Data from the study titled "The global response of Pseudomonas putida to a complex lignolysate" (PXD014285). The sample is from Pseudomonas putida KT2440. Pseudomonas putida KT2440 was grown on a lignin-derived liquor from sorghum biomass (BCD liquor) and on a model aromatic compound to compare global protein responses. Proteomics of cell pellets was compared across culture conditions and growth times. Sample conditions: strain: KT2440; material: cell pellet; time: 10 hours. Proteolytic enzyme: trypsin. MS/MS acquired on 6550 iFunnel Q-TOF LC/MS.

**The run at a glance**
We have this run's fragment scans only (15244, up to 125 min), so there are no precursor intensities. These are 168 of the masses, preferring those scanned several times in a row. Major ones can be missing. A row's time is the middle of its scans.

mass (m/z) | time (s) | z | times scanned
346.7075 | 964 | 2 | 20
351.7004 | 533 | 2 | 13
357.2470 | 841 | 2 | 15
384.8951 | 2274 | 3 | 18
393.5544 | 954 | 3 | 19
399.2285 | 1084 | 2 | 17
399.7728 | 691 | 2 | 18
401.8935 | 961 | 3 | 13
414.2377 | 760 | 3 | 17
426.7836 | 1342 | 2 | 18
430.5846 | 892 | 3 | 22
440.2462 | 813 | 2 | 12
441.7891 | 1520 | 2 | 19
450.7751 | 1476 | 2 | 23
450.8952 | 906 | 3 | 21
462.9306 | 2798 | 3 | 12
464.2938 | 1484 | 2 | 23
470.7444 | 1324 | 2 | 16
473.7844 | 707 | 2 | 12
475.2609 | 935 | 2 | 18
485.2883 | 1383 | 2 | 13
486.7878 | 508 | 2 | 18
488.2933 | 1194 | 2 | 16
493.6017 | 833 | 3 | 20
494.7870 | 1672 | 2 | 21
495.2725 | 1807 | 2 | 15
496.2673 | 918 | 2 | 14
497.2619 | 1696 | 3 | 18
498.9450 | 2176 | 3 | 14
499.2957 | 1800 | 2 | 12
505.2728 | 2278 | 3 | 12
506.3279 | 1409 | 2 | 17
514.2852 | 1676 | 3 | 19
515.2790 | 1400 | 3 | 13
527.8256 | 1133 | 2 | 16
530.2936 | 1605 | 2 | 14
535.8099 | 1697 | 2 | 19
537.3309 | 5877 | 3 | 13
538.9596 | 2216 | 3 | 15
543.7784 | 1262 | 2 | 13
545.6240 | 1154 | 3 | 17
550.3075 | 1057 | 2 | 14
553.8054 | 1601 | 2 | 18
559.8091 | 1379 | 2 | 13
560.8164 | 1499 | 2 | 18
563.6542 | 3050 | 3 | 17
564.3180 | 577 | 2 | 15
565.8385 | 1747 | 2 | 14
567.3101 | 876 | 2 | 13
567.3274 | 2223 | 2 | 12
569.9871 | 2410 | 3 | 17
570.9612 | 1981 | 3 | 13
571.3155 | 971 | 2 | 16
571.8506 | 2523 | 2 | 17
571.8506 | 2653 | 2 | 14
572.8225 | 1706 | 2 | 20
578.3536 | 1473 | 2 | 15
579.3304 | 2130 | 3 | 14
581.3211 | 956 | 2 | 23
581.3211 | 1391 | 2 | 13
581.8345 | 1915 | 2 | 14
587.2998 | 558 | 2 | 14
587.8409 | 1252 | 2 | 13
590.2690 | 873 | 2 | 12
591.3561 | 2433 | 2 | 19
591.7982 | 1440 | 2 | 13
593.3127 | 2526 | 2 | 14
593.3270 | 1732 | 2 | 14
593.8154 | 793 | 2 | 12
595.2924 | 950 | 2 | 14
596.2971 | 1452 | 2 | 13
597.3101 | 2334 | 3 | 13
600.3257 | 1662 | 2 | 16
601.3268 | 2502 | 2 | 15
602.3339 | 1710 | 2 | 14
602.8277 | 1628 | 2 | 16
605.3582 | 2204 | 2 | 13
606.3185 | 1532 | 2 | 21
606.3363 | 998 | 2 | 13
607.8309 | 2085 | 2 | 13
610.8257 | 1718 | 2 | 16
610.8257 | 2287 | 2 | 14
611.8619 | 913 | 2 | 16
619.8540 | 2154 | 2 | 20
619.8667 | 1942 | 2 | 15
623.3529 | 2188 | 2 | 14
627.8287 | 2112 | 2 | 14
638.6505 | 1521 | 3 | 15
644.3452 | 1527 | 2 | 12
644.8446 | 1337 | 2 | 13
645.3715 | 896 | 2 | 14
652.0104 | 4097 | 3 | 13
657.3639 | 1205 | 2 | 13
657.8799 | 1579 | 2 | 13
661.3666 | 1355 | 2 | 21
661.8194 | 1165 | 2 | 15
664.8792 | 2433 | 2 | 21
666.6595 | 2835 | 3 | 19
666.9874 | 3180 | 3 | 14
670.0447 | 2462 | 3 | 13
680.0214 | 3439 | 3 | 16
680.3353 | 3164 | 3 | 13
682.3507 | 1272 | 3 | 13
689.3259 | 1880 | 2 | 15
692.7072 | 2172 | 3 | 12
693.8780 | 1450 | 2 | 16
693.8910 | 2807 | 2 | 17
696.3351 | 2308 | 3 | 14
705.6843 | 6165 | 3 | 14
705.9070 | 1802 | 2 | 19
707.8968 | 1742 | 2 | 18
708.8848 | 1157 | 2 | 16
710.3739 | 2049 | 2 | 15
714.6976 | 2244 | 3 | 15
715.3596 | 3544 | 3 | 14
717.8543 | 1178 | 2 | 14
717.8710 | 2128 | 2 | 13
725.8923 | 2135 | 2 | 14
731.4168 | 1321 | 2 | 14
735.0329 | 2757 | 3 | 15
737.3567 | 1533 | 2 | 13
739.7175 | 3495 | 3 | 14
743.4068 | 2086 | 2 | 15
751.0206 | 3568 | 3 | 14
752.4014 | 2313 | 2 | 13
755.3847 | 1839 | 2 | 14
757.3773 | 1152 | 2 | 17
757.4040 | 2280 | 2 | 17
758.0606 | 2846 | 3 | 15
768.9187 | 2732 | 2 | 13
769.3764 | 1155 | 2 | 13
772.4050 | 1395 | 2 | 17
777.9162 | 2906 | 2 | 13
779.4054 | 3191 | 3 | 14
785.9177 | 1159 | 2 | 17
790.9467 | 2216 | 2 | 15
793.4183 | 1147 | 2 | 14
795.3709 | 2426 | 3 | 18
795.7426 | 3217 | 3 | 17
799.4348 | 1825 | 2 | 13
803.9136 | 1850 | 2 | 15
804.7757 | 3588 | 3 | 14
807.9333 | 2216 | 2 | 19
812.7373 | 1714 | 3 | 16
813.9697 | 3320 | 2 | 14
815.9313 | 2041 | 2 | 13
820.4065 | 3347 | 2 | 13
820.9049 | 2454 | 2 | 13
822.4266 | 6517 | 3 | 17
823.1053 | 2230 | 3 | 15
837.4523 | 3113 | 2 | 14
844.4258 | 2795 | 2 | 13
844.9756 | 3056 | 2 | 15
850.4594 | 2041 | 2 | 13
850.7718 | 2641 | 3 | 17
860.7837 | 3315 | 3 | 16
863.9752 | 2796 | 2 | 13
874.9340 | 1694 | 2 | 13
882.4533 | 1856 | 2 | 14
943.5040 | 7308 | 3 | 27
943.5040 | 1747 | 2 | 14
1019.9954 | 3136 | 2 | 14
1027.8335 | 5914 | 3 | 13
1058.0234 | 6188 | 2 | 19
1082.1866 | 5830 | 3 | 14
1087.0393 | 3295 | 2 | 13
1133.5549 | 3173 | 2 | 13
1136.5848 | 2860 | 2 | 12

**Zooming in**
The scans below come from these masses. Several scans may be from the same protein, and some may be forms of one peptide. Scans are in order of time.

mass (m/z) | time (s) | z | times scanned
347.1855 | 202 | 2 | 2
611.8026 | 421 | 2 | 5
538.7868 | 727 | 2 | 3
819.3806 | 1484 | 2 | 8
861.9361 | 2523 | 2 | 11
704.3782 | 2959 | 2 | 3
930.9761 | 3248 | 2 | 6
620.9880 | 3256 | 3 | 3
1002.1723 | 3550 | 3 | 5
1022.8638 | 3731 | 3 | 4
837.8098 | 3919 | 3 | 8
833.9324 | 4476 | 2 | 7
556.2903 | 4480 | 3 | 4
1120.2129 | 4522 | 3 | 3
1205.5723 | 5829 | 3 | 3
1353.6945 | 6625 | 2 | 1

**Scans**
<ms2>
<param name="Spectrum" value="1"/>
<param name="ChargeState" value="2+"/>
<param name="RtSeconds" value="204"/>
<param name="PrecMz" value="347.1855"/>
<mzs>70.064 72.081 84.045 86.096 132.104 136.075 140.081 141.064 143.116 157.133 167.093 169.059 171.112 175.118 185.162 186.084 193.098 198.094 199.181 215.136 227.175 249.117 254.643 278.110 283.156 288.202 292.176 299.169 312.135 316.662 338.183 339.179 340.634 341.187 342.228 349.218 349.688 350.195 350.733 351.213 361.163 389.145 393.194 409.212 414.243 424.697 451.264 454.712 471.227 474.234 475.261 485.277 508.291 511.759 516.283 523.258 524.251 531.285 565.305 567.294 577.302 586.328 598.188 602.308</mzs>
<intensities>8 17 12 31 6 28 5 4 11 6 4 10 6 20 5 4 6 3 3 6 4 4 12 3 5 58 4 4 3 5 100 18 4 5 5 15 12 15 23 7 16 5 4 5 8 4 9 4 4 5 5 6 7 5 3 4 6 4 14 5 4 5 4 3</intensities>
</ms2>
Matched peaks:
* 175.118 = y1
* 338.183 = y2
* 523.258 = y5
* 171.112 = b2
* 299.169 = b4
* 143.116 = a2
* 278.110 = internal GGY
* 86.096 = immonium L/I
* 136.075 = immonium Y
Best hit: LGAGGYR
Est. probability: 0.90
Source protein: Creatinase (PPTS312_25030, A0A7U6M270)

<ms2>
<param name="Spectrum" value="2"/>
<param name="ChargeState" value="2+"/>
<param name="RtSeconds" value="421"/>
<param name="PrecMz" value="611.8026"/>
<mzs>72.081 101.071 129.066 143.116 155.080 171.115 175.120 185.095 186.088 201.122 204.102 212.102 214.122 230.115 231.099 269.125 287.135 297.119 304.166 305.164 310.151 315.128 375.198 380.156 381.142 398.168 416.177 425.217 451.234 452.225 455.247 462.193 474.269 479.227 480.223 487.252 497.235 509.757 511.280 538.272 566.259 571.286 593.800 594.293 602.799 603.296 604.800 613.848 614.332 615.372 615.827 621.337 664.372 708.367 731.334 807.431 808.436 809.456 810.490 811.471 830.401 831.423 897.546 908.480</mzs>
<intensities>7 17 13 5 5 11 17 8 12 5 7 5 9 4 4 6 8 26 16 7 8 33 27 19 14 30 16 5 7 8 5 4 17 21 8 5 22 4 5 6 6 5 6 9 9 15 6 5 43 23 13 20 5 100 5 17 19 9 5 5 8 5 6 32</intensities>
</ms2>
Matched peaks:
* 175.120 = y1
* 304.166 = y2
* 375.198 = y3
* 474.269 = y4
* 621.337 = y5
* 708.367 = y6
* 807.431 = y7
* 908.480 = y8
* 315.128 = b3
* 416.177 = b4
* 538.272 = y10-H2O++
* 297.119 = b3-H2O
* 398.168 = b4-H2O
* 497.235 = b5-H2O
* 731.334 = b7-H2O
* 830.401 = b8-H2O
* 287.135 = a3
* 602.799 = parent-H2O++
* 603.296 = parent-NH3++
* 186.088 = internal GQ
* 201.122 = internal TV
* 212.102 = internal QT-H2O
* 230.115 = internal QT
* 72.081 = immonium V
* 101.071 = immonium Q
Best hit: EGQTVSFVAER
Est. probability: 0.99
Source protein: Nucleic acid cold-shock chaperone (cspA-II, Q88K29)

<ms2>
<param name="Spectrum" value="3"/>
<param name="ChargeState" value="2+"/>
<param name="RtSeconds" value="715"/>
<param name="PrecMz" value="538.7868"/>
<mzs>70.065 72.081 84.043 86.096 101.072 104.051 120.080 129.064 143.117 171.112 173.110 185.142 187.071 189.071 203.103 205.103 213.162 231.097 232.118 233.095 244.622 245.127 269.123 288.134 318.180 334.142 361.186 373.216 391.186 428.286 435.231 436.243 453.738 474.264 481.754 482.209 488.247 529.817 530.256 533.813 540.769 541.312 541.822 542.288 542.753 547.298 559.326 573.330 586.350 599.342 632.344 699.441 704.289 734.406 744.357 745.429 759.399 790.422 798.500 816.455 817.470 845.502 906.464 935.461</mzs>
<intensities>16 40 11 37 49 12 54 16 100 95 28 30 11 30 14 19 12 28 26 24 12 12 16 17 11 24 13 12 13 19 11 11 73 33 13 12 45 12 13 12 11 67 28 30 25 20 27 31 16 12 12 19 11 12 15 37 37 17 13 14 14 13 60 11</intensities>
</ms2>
Matched peaks:
* 361.186 = y3
* 474.264 = y4
* 573.330 = y5
* 759.399 = y7
* 906.464 = y8
* 453.738 = y8++
* 171.112 = b2
* 318.180 = b3
* 143.117 = a2
* 72.081 = immonium V
* 84.043 = immonium E-H2O
* 86.096 = immonium L/I
* 120.080 = immonium F
Best hit: AVFGEVIEGR
Est. probability: 0.98
Source protein: Peptidyl-prolyl cis-trans isomerase (ppiB, Q88IU6)

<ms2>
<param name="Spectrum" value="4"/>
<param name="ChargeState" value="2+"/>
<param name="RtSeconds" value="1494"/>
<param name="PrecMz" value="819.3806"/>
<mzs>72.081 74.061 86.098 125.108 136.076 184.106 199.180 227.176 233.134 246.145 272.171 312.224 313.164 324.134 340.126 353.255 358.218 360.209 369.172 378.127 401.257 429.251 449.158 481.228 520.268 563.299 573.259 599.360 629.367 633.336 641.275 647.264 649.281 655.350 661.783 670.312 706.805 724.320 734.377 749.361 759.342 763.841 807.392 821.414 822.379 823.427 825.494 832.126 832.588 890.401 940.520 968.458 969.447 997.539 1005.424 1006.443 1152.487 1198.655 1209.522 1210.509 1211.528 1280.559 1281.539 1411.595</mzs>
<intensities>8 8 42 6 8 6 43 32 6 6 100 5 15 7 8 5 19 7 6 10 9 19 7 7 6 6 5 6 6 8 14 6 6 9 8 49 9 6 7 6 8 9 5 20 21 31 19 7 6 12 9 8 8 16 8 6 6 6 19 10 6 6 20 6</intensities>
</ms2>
Matched peaks:
* 272.171 = y2
* 573.259 = y5
* 670.312 = y6
* 890.401 = y8
* 1005.424 = y9
* 1152.487 = y10
* 1209.522 = y11
* 1280.559 = y12
* 1411.595 = y13
* 227.176 = b2
* 358.218 = b3
* 429.251 = b4
* 633.336 = b6
* 968.458 = b9
* 199.180 = a2
* 401.257 = a4
* 86.098 = immonium L/I
* 136.076 = immonium Y
Best hit: ILMAGFDGYPGEDPR
Est. probability: 0.99
Source protein: Aldolase/synthase (PP_1791, Q88LY5)

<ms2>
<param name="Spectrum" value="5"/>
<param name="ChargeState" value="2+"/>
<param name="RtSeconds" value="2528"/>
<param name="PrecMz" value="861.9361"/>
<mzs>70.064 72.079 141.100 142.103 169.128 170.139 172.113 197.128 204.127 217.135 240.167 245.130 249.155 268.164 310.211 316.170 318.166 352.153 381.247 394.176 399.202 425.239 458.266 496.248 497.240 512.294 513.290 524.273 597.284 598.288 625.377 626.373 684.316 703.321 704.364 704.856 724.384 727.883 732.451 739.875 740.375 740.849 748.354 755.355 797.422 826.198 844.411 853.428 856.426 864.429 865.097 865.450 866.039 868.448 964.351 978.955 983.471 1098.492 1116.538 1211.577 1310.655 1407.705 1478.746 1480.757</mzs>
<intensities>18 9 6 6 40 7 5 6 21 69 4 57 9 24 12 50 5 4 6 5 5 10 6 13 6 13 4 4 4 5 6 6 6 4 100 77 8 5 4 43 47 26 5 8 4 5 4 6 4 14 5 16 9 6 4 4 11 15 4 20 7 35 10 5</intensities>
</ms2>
Matched peaks:
* 496.248 = y4
* 597.284 = y5
* 684.316 = y6
* 755.355 = y7
* 868.448 = y8
* 983.471 = y9
* 1098.492 = y10
* 1211.577 = y11
* 1310.655 = y12
* 1407.705 = y13
* 704.364 = y13++
* 1478.746 = y14
* 739.875 = y14++
* 245.130 = b2
* 316.170 = b3
* 512.294 = b5
* 625.377 = b6
* 217.135 = a2
* 853.428 = parent-NH3++
* 197.128 = internal PV
* 310.211 = internal PVL
* 352.153 = internal STY
* 425.239 = internal PVLD
* 70.064 = immonium P
* 72.079 = immonium V
* 740.375 = y14++ isotope
Best hit: MIAPVLDDIASTYEGK
Est. probability: 0.90
Source protein: Thioredoxin (trxA, Q88CG6)

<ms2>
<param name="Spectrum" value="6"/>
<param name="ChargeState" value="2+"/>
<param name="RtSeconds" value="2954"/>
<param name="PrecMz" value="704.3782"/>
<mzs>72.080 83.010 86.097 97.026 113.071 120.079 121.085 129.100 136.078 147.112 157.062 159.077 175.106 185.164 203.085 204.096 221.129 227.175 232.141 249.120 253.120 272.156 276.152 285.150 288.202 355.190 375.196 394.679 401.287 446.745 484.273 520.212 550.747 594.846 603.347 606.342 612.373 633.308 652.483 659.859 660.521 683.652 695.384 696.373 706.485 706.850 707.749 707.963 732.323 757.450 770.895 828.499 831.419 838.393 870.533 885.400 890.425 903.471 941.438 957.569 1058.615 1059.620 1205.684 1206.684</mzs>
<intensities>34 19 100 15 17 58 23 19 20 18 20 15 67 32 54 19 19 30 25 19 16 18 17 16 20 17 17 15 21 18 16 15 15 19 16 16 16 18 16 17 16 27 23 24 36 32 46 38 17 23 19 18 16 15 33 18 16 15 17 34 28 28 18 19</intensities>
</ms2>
Matched peaks:
* 288.202 = y2
* 401.287 = y3
* 757.450 = y6
* 870.533 = y7
* 957.569 = y8
* 1058.615 = y9
* 1205.684 = y10
* 603.347 = y10++
* 203.085 = b2
* 659.859 = y11-H2O++
* 520.212 = b5-H2O
* 633.308 = b6-H2O
* 695.384 = parent-H2O++
* 86.097 = immonium L/I
* 120.079 = immonium F
* 1059.620 = y9 isotope
* 1206.684 = y10 isotope
Best hit: AMFTSLDIQLLR
Est. probability: 0.99
Source protein: Universal stress protein family (PP_3288, Q88HR5)

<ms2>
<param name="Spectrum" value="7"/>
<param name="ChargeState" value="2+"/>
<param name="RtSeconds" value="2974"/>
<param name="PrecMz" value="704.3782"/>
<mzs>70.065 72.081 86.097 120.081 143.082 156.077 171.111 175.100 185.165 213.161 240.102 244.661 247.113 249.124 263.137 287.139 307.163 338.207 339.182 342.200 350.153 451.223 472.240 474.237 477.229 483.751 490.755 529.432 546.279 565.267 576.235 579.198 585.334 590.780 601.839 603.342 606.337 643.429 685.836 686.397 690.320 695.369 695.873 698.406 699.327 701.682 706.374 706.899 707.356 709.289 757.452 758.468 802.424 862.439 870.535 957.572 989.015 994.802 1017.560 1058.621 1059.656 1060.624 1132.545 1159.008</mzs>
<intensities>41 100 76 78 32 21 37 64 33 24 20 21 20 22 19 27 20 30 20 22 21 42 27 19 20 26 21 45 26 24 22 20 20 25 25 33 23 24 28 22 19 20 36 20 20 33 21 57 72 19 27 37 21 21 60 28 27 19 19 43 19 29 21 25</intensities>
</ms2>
The same precursor as scan 6 and at about the same time. Recurring here: that scan's y6, y7, y8, y9 and y10++.
Matched peaks:
* 757.452 = y6
* 870.535 = y7
* 957.572 = y8
* 1058.621 = y9
* 603.342 = y10++
* 350.153 = b3
* 695.369 = parent-H2O++
* 695.873 = parent-NH3++
* 342.200 = internal LDI
* 86.097 = immonium L/I
* 120.081 = immonium F
Best hit: AMFTSLDIQLLR
Est. probability: 0.90
Source protein: Universal stress protein family (PP_3288, Q88HR5)

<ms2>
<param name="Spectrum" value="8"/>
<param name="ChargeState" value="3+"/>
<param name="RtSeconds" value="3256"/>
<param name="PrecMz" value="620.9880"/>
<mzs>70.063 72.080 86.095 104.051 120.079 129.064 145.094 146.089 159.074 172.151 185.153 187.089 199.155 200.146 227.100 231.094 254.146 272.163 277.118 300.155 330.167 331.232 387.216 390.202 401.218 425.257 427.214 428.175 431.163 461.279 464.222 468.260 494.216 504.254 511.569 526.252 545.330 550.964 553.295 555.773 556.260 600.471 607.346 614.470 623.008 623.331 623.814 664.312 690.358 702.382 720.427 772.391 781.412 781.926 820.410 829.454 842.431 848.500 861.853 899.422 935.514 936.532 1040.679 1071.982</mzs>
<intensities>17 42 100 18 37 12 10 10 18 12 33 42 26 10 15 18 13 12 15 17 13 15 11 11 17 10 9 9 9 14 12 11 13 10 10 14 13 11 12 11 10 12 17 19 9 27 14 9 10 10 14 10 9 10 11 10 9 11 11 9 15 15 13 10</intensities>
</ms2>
Matched peaks:
* 331.232 = y3
* 607.346 = y5
* 720.427 = y6
* 848.500 = y8
* 935.514 = y9
* 468.260 = y9++
* 781.412 = y15++
* 300.155 = b3
* 526.252 = b5
* 772.391 = y15-H2O++
* 159.074 = a2
* 272.163 = a3
* 330.167 = internal EVT
* 390.202 = internal LFE
* 556.260 = internal PEVTE
* 70.063 = immonium P
* 72.080 = immonium V
* 86.095 = immonium L/I
* 120.079 = immonium F
Best hit: ADLPEVTEASGALFEALK
Est. probability: 0.90
Source protein: Arginine biosynthesis bifunctional protein ArgJ (argJ, P59612)

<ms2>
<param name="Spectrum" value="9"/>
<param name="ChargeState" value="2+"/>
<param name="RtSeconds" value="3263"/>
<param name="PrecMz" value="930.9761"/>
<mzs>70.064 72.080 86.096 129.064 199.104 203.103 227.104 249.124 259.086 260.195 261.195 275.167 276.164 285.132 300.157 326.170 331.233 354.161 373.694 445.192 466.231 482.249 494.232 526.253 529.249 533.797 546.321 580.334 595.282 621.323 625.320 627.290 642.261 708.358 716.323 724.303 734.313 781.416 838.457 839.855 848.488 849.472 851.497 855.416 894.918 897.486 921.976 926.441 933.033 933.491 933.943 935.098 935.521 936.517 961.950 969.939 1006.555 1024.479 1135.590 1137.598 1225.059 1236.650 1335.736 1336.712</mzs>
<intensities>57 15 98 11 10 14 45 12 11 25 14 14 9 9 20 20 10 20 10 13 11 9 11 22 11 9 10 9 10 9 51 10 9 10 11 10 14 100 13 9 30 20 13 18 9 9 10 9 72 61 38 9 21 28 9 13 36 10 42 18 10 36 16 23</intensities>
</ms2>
The same neutral mass as scan 8, at another charge and at about the same time. Recurring here: scan 8's b3, b5, y3, y8, y9 and y15++.
Matched peaks:
* 260.195 = y2
* 331.233 = y3
* 848.488 = y8
* 935.521 = y9
* 1006.555 = y10
* 1135.590 = y11
* 1236.650 = y12
* 1335.736 = y13
* 781.416 = y15++
* 300.157 = b3
* 526.253 = b5
* 625.320 = b6
* 855.416 = b8
* 926.441 = b9
* 708.358 = b7-H2O
* 921.976 = parent-H2O++
* 129.064 = internal GA
* 227.104 = internal PE
* 326.170 = internal DLP
* 70.064 = immonium P
* 72.080 = immonium V
* 86.096 = immonium L/I
Best hit: ADLPEVTEASGALFEALK
Est. probability: 0.99
Source protein: Arginine biosynthesis bifunctional protein ArgJ (argJ, P59612)

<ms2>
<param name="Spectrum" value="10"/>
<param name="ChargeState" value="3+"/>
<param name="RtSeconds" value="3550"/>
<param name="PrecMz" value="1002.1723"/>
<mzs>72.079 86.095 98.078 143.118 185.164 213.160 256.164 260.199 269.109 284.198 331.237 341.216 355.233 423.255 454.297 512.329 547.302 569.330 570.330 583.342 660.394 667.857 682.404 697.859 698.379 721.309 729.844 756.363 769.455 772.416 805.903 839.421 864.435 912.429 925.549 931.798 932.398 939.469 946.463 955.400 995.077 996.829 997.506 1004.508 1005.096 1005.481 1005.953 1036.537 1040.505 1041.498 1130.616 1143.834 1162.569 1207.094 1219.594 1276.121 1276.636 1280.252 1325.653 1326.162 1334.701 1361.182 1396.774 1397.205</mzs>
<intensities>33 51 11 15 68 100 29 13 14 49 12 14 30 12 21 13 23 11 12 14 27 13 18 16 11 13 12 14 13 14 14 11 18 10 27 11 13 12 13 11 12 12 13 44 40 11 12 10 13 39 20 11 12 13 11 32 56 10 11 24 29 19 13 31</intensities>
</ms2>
Matched peaks:
* 260.199 = y2
* 331.237 = y3
* 547.302 = y5
* 660.394 = y6
* 1130.616 = y10
* 1334.701 = y12
* 667.857 = y12++
* 805.903 = y14++
* 1040.505 = y18++
* 1276.121 = y22++
* 1325.653 = y23++
* 1361.182 = y24++
* 213.160 = b2
* 284.198 = b3
* 355.233 = b4
* 454.297 = b5
* 569.330 = b6
* 682.404 = b7
* 769.455 = b8
* 925.549 = b9
* 697.859 = b13++
* 864.435 = b16++
* 185.164 = a2
* 72.079 = immonium V
* 86.095 = immonium L/I
* 1326.162 = y23++ isotope
Best hit: VLAAVDLSRPEDQFEGFNDQIISEALK
Est. probability: 0.99
Source protein: Universal stress protein family (PP_3288, Q88HR5)

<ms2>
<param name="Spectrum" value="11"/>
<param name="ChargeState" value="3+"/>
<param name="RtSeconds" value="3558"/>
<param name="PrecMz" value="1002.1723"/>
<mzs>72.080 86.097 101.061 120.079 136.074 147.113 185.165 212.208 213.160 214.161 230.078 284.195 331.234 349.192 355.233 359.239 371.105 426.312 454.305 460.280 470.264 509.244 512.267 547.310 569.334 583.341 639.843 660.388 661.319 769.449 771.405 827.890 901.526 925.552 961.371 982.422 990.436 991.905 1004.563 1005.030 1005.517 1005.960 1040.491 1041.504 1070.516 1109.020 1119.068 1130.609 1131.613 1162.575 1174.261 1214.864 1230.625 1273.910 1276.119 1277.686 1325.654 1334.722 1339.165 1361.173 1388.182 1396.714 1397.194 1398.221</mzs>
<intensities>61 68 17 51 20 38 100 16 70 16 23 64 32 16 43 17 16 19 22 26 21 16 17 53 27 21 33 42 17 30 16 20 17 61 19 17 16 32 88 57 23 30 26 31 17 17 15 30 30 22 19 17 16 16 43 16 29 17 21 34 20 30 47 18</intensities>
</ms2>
Same precursor as scan 10 and at about the same time. The peaks in common include scan 10's y3, y5, y6, y10, y18++, y22++, y23++ and y24++.
Matched peaks:
* 147.113 = y1
* 331.234 = y3
* 460.280 = y4
* 547.310 = y5
* 660.388 = y6
* 901.526 = y8
* 1130.609 = y10
* 1277.686 = y11
* 1040.491 = y18++
* 1276.119 = y22++
* 1325.654 = y23++
* 1361.173 = y24++
* 1396.714 = y25++
* 213.160 = b2
* 284.195 = b3
* 355.233 = b4
* 454.305 = b5
* 569.334 = b6
* 769.449 = b8
* 925.552 = b9
* 771.405 = b14++
* 1388.182 = y25-NH3++
* 185.165 = a2
* 426.312 = a5
* 230.078 = internal ND
* 470.264 = internal DQII
* 72.080 = immonium V
* 86.097 = immonium L/I
* 120.079 = immonium F
* 1131.613 = y10 isotope
Best hit: VLAAVDLSRPEDQFEGFNDQIISEALK
Est. probability: 0.99
Source protein: Universal stress protein family (PP_3288, Q88HR5)

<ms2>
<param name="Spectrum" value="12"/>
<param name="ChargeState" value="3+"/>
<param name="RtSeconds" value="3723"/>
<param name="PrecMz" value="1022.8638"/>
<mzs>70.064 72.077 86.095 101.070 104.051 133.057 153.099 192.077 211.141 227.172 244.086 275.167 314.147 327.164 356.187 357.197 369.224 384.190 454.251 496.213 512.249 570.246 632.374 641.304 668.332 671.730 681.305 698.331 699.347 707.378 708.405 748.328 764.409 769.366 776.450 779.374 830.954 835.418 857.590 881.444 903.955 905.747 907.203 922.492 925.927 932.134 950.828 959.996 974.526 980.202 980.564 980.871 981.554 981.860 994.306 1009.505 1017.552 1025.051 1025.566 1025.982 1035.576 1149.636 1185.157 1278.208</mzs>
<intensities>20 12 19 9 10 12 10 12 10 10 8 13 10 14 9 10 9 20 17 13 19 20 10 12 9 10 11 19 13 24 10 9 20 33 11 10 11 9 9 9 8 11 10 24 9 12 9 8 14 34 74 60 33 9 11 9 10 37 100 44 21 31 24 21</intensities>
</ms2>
Matched peaks:
* 454.251 = y4
* 764.409 = y8
* 922.492 = y10
* 1035.576 = y11
* 830.954 = y17++
* 1149.636 = y23++
* 1185.157 = y24++
* 1278.208 = y25++
* 327.164 = b4
* 384.190 = b5
* 512.249 = b6
* 698.331 = b7
* 769.366 = b8
* 1017.552 = y11-H2O
* 681.305 = b7-NH3
* 101.070 = a2
* 641.304 = internal PTGQWA
* 70.064 = immonium P
* 86.095 = immonium L/I
Best hit: GAPTGQWAPQDLLAGQDVLLLGTGPGVAAHR
Est. probability: 0.90
Source protein: Aldolase/synthase (PP_1791, Q88LY5)

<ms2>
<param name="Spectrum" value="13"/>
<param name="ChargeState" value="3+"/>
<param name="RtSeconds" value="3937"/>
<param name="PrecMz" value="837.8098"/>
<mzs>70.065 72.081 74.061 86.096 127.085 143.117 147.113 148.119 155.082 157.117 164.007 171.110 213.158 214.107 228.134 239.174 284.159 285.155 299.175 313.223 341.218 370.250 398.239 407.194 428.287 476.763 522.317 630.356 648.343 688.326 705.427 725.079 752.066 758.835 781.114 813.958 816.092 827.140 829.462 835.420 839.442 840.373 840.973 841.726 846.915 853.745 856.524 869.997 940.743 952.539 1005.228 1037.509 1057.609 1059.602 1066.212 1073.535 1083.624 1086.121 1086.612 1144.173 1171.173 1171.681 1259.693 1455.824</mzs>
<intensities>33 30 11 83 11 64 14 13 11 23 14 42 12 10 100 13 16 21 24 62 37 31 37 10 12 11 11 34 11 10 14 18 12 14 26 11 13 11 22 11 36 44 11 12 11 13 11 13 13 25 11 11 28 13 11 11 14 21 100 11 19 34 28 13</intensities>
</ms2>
Matched peaks:
* 147.113 = y1
* 74.061 = y1++
* 1259.693 = y13
* 630.356 = y13++
* 1455.824 = y15
* 952.539 = y19++
* 1057.609 = y21++
* 1086.121 = y22++
* 1171.173 = y24++
* 781.114 = y24+++
* 171.110 = b2
* 228.134 = b3
* 341.218 = b4
* 398.239 = b5
* 705.427 = b8
* 143.117 = a2
* 313.223 = a4
* 155.082 = internal GP
* 70.065 = immonium P
* 72.081 = immonium V
* 86.096 = immonium L/I
* 1171.681 = y24++ isotope
Best hit: AVGLGPLPTLHPVPGFELGIASAGIK
Est. probability: 0.90
Source protein: Arginine biosynthesis bifunctional protein ArgJ (argJ, P59612)

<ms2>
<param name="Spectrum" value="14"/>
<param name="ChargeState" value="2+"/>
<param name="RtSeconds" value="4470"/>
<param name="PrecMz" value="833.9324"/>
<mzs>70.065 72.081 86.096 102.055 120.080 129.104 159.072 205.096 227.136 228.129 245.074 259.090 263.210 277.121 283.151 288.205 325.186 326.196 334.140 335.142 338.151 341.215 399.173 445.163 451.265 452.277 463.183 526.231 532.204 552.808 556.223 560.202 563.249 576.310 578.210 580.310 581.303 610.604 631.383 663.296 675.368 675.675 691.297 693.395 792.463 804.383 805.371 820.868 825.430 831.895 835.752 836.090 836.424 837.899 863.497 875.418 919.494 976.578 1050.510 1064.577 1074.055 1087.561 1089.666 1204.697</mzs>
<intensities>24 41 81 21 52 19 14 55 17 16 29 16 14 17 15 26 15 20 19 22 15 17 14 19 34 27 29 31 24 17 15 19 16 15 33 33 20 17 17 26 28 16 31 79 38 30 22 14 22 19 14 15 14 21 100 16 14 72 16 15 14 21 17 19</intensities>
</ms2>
Matched peaks:
* 288.205 = y2
* 451.265 = y3
* 580.310 = y4
* 693.395 = y5
* 792.463 = y6
* 863.497 = y7
* 976.578 = y8
* 1089.666 = y9
* 1204.697 = y10
* 205.096 = b2
* 334.140 = b3
* 463.183 = b4
* 578.210 = b5
* 691.297 = b6
* 804.383 = b7
* 875.418 = b8
* 1087.561 = b10
* 560.202 = b5-H2O
* 663.296 = a6
* 825.430 = parent-NH3++
* 72.081 = immonium V
* 86.096 = immonium L/I
* 102.055 = immonium E
* 120.080 = immonium F
Best hit: FGEEDILAVIEYLR
Est. probability: 0.99
Source protein: Aldolase/synthase (PP_1791, Q88LY5)

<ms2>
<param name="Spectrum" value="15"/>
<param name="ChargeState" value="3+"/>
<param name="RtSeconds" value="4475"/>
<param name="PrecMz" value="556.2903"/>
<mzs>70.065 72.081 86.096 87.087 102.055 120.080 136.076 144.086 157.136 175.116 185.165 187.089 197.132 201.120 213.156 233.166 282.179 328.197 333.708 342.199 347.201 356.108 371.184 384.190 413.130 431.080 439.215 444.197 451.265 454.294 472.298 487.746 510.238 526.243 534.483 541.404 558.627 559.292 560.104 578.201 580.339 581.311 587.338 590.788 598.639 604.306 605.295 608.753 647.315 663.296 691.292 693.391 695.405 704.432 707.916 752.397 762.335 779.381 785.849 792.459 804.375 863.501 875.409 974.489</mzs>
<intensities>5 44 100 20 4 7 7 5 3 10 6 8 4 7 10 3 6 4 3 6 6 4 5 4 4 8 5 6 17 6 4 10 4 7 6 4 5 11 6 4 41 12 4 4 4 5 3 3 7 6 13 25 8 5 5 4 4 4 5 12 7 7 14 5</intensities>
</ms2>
The same neutral mass as scan 14, at another charge and at about the same time. Recurring here: that scan's b5, b6, b7, b8, y3, y5, y6 and y7.
Matched peaks:
* 175.116 = y1
* 451.265 = y3
* 693.391 = y5
* 347.201 = y5++
* 792.459 = y6
* 863.501 = y7
* 578.201 = b5
* 691.292 = b6
* 804.375 = b7
* 875.409 = b8
* 974.489 = b9
* 187.089 = b2-H2O
* 663.296 = a6
* 342.199 = internal DIL
* 72.081 = immonium V
* 86.096 = immonium L/I
* 102.055 = immonium E
* 120.080 = immonium F
* 136.076 = immonium Y
Best hit: FGEEDILAVIEYLR
Est. probability: 0.99
Source protein: Aldolase/synthase (PP_1791, Q88LY5)

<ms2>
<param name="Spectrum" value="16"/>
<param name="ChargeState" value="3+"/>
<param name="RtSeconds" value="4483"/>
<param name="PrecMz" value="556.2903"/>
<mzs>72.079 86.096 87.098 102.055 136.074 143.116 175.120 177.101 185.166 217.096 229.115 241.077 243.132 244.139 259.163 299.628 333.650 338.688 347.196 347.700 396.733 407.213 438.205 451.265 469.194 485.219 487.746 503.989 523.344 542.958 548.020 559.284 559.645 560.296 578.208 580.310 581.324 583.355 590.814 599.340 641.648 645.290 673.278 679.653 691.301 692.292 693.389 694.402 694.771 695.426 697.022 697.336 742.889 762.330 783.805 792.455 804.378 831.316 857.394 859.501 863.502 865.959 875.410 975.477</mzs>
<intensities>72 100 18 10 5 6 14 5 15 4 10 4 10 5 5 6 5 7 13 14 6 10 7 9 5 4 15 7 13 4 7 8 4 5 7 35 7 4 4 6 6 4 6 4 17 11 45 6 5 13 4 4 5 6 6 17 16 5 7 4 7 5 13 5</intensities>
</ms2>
Same precursor as scan 15 and at about the same time. The peaks in common include scan 15's b7, b8, y1, y3, y5, y5++, y6 and y7.
Matched peaks:
* 175.120 = y1
* 451.265 = y3
* 580.310 = y4
* 693.389 = y5
* 347.196 = y5++
* 792.455 = y6
* 396.733 = y6++
* 863.502 = y7
* 578.208 = b5
* 691.301 = b6
* 804.378 = b7
* 875.410 = b8
* 338.688 = y5-NH3++
* 673.278 = b6-H2O
* 857.394 = b8-H2O
* 177.101 = a2
* 243.132 = internal IE
* 72.079 = immonium V
* 86.096 = immonium L/I
* 102.055 = immonium E
* 136.074 = immonium Y
* 87.098 = immonium L/I isotope
Best hit: FGEEDILAVIEYLR
Est. probability: 0.99
Source protein: Aldolase/synthase (PP_1791, Q88LY5)

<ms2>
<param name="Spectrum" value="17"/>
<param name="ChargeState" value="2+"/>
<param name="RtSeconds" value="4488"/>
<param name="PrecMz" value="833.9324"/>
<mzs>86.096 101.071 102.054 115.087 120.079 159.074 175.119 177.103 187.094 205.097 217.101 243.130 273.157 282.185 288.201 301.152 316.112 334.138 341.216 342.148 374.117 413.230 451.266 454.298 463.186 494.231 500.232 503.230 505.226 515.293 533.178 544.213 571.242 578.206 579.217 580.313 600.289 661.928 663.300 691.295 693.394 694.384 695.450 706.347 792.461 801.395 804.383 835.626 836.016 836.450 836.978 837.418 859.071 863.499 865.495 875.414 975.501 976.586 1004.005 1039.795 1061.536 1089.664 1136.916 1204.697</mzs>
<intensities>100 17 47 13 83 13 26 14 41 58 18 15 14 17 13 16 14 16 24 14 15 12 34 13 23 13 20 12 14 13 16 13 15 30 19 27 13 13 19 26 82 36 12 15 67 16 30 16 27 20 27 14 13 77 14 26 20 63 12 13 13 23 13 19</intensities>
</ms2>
Same precursor as scan 14 and at about the same time. The peaks in common include that scan's y3, y4, y5, y6, y7, y8, y9 and y10.
Matched peaks:
* 175.119 = y1
* 288.201 = y2
* 451.266 = y3
* 580.313 = y4
* 693.394 = y5
* 792.461 = y6
* 863.499 = y7
* 976.586 = y8
* 1089.664 = y9
* 1204.697 = y10
* 205.097 = b2
* 334.138 = b3
* 463.186 = b4
* 578.206 = b5
* 691.295 = b6
* 804.383 = b7
* 875.414 = b8
* 177.103 = a2
* 663.300 = a6
* 316.112 = internal GEE
* 374.117 = internal EED
* 86.096 = immonium L/I
* 102.054 = immonium E
* 120.079 = immonium F
Best hit: FGEEDILAVIEYLR
Est. probability: 0.99
Source protein: Aldolase/synthase (PP_1791, Q88LY5)

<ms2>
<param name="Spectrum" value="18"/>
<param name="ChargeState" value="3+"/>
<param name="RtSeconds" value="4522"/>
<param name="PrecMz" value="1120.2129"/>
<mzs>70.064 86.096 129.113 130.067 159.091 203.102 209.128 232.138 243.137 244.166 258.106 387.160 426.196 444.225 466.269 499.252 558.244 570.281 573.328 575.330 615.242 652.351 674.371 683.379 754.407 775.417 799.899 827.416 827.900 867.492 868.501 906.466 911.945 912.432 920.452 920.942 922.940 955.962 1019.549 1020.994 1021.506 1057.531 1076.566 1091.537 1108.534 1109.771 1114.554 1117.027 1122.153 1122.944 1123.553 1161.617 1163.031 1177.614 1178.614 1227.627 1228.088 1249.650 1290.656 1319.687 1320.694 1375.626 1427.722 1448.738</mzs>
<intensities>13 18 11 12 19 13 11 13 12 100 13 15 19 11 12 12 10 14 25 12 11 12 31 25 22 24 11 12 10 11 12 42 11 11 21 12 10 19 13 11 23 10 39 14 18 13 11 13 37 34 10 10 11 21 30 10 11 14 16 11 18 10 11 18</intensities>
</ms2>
Matched peaks:
* 244.166 = y2
* 573.328 = y5
* 674.371 = y6
* 775.417 = y7
* 906.466 = y8
* 1019.549 = y9
* 1076.566 = y10
* 1177.614 = y11
* 1319.687 = y13
* 1448.738 = y14
* 243.137 = b2
* 683.379 = b7
* 754.407 = b8
* 867.492 = b9
* 1123.553 = y21-NH3++
* 466.269 = b5-H2O
* 1114.554 = parent-NH3+++
* 203.102 = internal TT
* 70.064 = immonium P
* 86.096 = immonium L/I
* 159.091 = immonium W
* 868.501 = b9 isotope
* 1178.614 = y11 isotope
Best hit: IEGALQAALDNLSENNWAEAATGIMTTDTLPK
Est. probability: 0.90
Source protein: Arginine biosynthesis bifunctional protein ArgJ (argJ, P59612)

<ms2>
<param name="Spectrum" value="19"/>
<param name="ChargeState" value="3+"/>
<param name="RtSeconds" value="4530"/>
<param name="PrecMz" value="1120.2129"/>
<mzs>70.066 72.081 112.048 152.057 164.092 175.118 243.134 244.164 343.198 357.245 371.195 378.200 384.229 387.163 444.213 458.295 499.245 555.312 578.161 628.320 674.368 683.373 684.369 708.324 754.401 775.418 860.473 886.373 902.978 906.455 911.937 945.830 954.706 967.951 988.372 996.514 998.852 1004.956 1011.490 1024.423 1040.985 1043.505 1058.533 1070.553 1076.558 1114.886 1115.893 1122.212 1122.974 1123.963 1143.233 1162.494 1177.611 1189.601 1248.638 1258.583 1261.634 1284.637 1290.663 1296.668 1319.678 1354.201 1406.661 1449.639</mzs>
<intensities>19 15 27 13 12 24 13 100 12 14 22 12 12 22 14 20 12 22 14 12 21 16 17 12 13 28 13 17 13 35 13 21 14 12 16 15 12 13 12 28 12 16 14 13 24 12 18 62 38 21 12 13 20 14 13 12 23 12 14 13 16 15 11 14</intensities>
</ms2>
Same precursor as scan 18 and at about the same time. The peaks in common include scan 18's b8, y2, y6, y7, y8, y10, y11 and y13.
Matched peaks:
* 244.164 = y2
* 357.245 = y3
* 458.295 = y4
* 674.368 = y6
* 775.418 = y7
* 906.455 = y8
* 1076.558 = y10
* 1177.611 = y11
* 1248.638 = y12
* 1319.678 = y13
* 243.134 = b2
* 371.195 = b4
* 683.373 = b7
* 754.401 = b8
* 1296.668 = b13
* 555.312 = y5-H2O
* 1058.533 = y10-H2O
* 343.198 = a4
* 387.163 = internal WAE
* 70.066 = immonium P
Best hit: IEGALQAALDNLSENNWAEAATGIMTTDTLPK
Est. probability: 0.90
Source protein: Arginine biosynthesis bifunctional protein ArgJ (argJ, P59612)

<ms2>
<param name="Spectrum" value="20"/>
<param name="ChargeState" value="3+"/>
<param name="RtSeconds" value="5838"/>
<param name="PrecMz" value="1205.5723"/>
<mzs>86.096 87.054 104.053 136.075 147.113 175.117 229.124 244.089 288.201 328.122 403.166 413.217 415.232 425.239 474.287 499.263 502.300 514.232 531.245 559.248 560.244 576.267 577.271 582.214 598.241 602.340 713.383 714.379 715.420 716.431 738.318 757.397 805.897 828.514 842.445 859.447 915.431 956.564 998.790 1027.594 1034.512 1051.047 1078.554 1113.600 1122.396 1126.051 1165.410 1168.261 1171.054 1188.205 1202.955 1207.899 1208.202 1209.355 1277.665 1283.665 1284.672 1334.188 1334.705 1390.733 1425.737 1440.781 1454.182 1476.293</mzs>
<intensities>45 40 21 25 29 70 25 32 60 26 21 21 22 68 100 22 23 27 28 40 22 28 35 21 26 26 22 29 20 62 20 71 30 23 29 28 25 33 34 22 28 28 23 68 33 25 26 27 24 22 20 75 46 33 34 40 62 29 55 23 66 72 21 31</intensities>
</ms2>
Matched peaks:
* 175.117 = y1
* 288.201 = y2
* 474.287 = y3
* 602.340 = y4
* 715.420 = y5
* 828.514 = y6
* 956.564 = y7
* 1027.594 = y8
* 1425.737 = y12
* 713.383 = y12++
* 413.217 = b4
* 576.267 = b5
* 1113.600 = b10
* 559.248 = b5-NH3
* 403.166 = internal SMSP
* 425.239 = internal PLDV
* 598.241 = internal PDDAAQ
* 86.096 = immonium L/I
* 87.054 = immonium N
* 104.053 = immonium M
* 136.075 = immonium Y
Best hit: LANNYPLDVLYFADSMGSMSPDDAAQIIQWLR
Est. probability: 0.90
Source protein: Aldolase/synthase (PP_1791, Q88LY5)

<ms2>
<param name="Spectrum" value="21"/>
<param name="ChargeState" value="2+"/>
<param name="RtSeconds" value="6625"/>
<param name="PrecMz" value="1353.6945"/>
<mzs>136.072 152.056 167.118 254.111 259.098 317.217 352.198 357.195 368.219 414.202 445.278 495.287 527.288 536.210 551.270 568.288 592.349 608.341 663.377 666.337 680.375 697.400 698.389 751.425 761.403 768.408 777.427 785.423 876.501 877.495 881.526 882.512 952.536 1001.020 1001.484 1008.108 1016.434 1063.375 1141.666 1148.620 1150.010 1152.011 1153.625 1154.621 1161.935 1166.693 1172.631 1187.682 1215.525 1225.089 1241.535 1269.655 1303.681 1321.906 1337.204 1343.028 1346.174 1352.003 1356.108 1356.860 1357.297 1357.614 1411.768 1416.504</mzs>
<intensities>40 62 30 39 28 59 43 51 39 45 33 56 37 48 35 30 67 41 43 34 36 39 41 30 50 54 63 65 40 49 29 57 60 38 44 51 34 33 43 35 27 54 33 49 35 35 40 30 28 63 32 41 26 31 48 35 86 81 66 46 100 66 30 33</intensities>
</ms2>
Matched peaks: no assignments
Best hit: no peptide assigned

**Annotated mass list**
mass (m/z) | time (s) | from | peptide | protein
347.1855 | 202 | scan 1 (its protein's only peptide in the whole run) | LGAGGYR | Creatinase (A0A7U6M270) (rests on one peptide)
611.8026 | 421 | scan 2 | EGQTVSFVAER | cspA-II
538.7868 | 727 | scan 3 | AVFGEVIEGR | ppiB
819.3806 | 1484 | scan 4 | ILMAGFDGYPGEDPR | Aldolase/synthase (Q88LY5)
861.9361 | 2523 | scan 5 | MIAPVLDDIASTYEGK | trxA
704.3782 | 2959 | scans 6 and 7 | AMFTSLDIQLLR | Universal stress protein family (Q88HR5)
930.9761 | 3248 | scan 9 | ADLPEVTEASGALFEALK | argJ
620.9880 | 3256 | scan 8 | ADLPEVTEASGALFEALK | argJ
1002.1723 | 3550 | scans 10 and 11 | VLAAVDLSRPEDQFEGFNDQIISEALK | Universal stress protein family (Q88HR5)
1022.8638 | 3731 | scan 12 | GAPTGQWAPQDLLAGQDVLLLGTGPGVAAHR | Aldolase/synthase (Q88LY5)
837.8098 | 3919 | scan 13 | AVGLGPLPTLHPVPGFELGIASAGIK | argJ
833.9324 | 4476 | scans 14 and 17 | FGEEDILAVIEYLR | Aldolase/synthase (Q88LY5)
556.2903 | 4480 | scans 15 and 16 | FGEEDILAVIEYLR | Aldolase/synthase (Q88LY5)
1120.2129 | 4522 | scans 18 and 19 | IEGALQAALDNLSENNWAEAATGIMTTDTLPK | argJ
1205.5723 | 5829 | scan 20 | LANNYPLDVLYFADSMGSMSPDDAAQIIQWLR | Aldolase/synthase (Q88LY5)
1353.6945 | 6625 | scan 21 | unknown | -

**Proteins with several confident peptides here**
- Scans 4, 12, 14, 15, 16, 17 and 20: 4 peptides of Aldolase/synthase (PP_1791, Q88LY5). These scans cover residues 156-187, 301-314, 335-365 and 480-494 of its 534 residues.
- Scans 6, 7, 10 and 11: 2 peptides of Universal stress protein family (PP_3288, Q88HR5). These scans cover residues 125-136 and 156-182 of its 308 residues.
- Scans 8, 9, 13, 18 and 19: 3 peptides of Arginine biosynthesis bifunctional protein ArgJ (argJ, P59612). These scans cover residues 2-27, 127-158 and 240-257 of its 405 residues.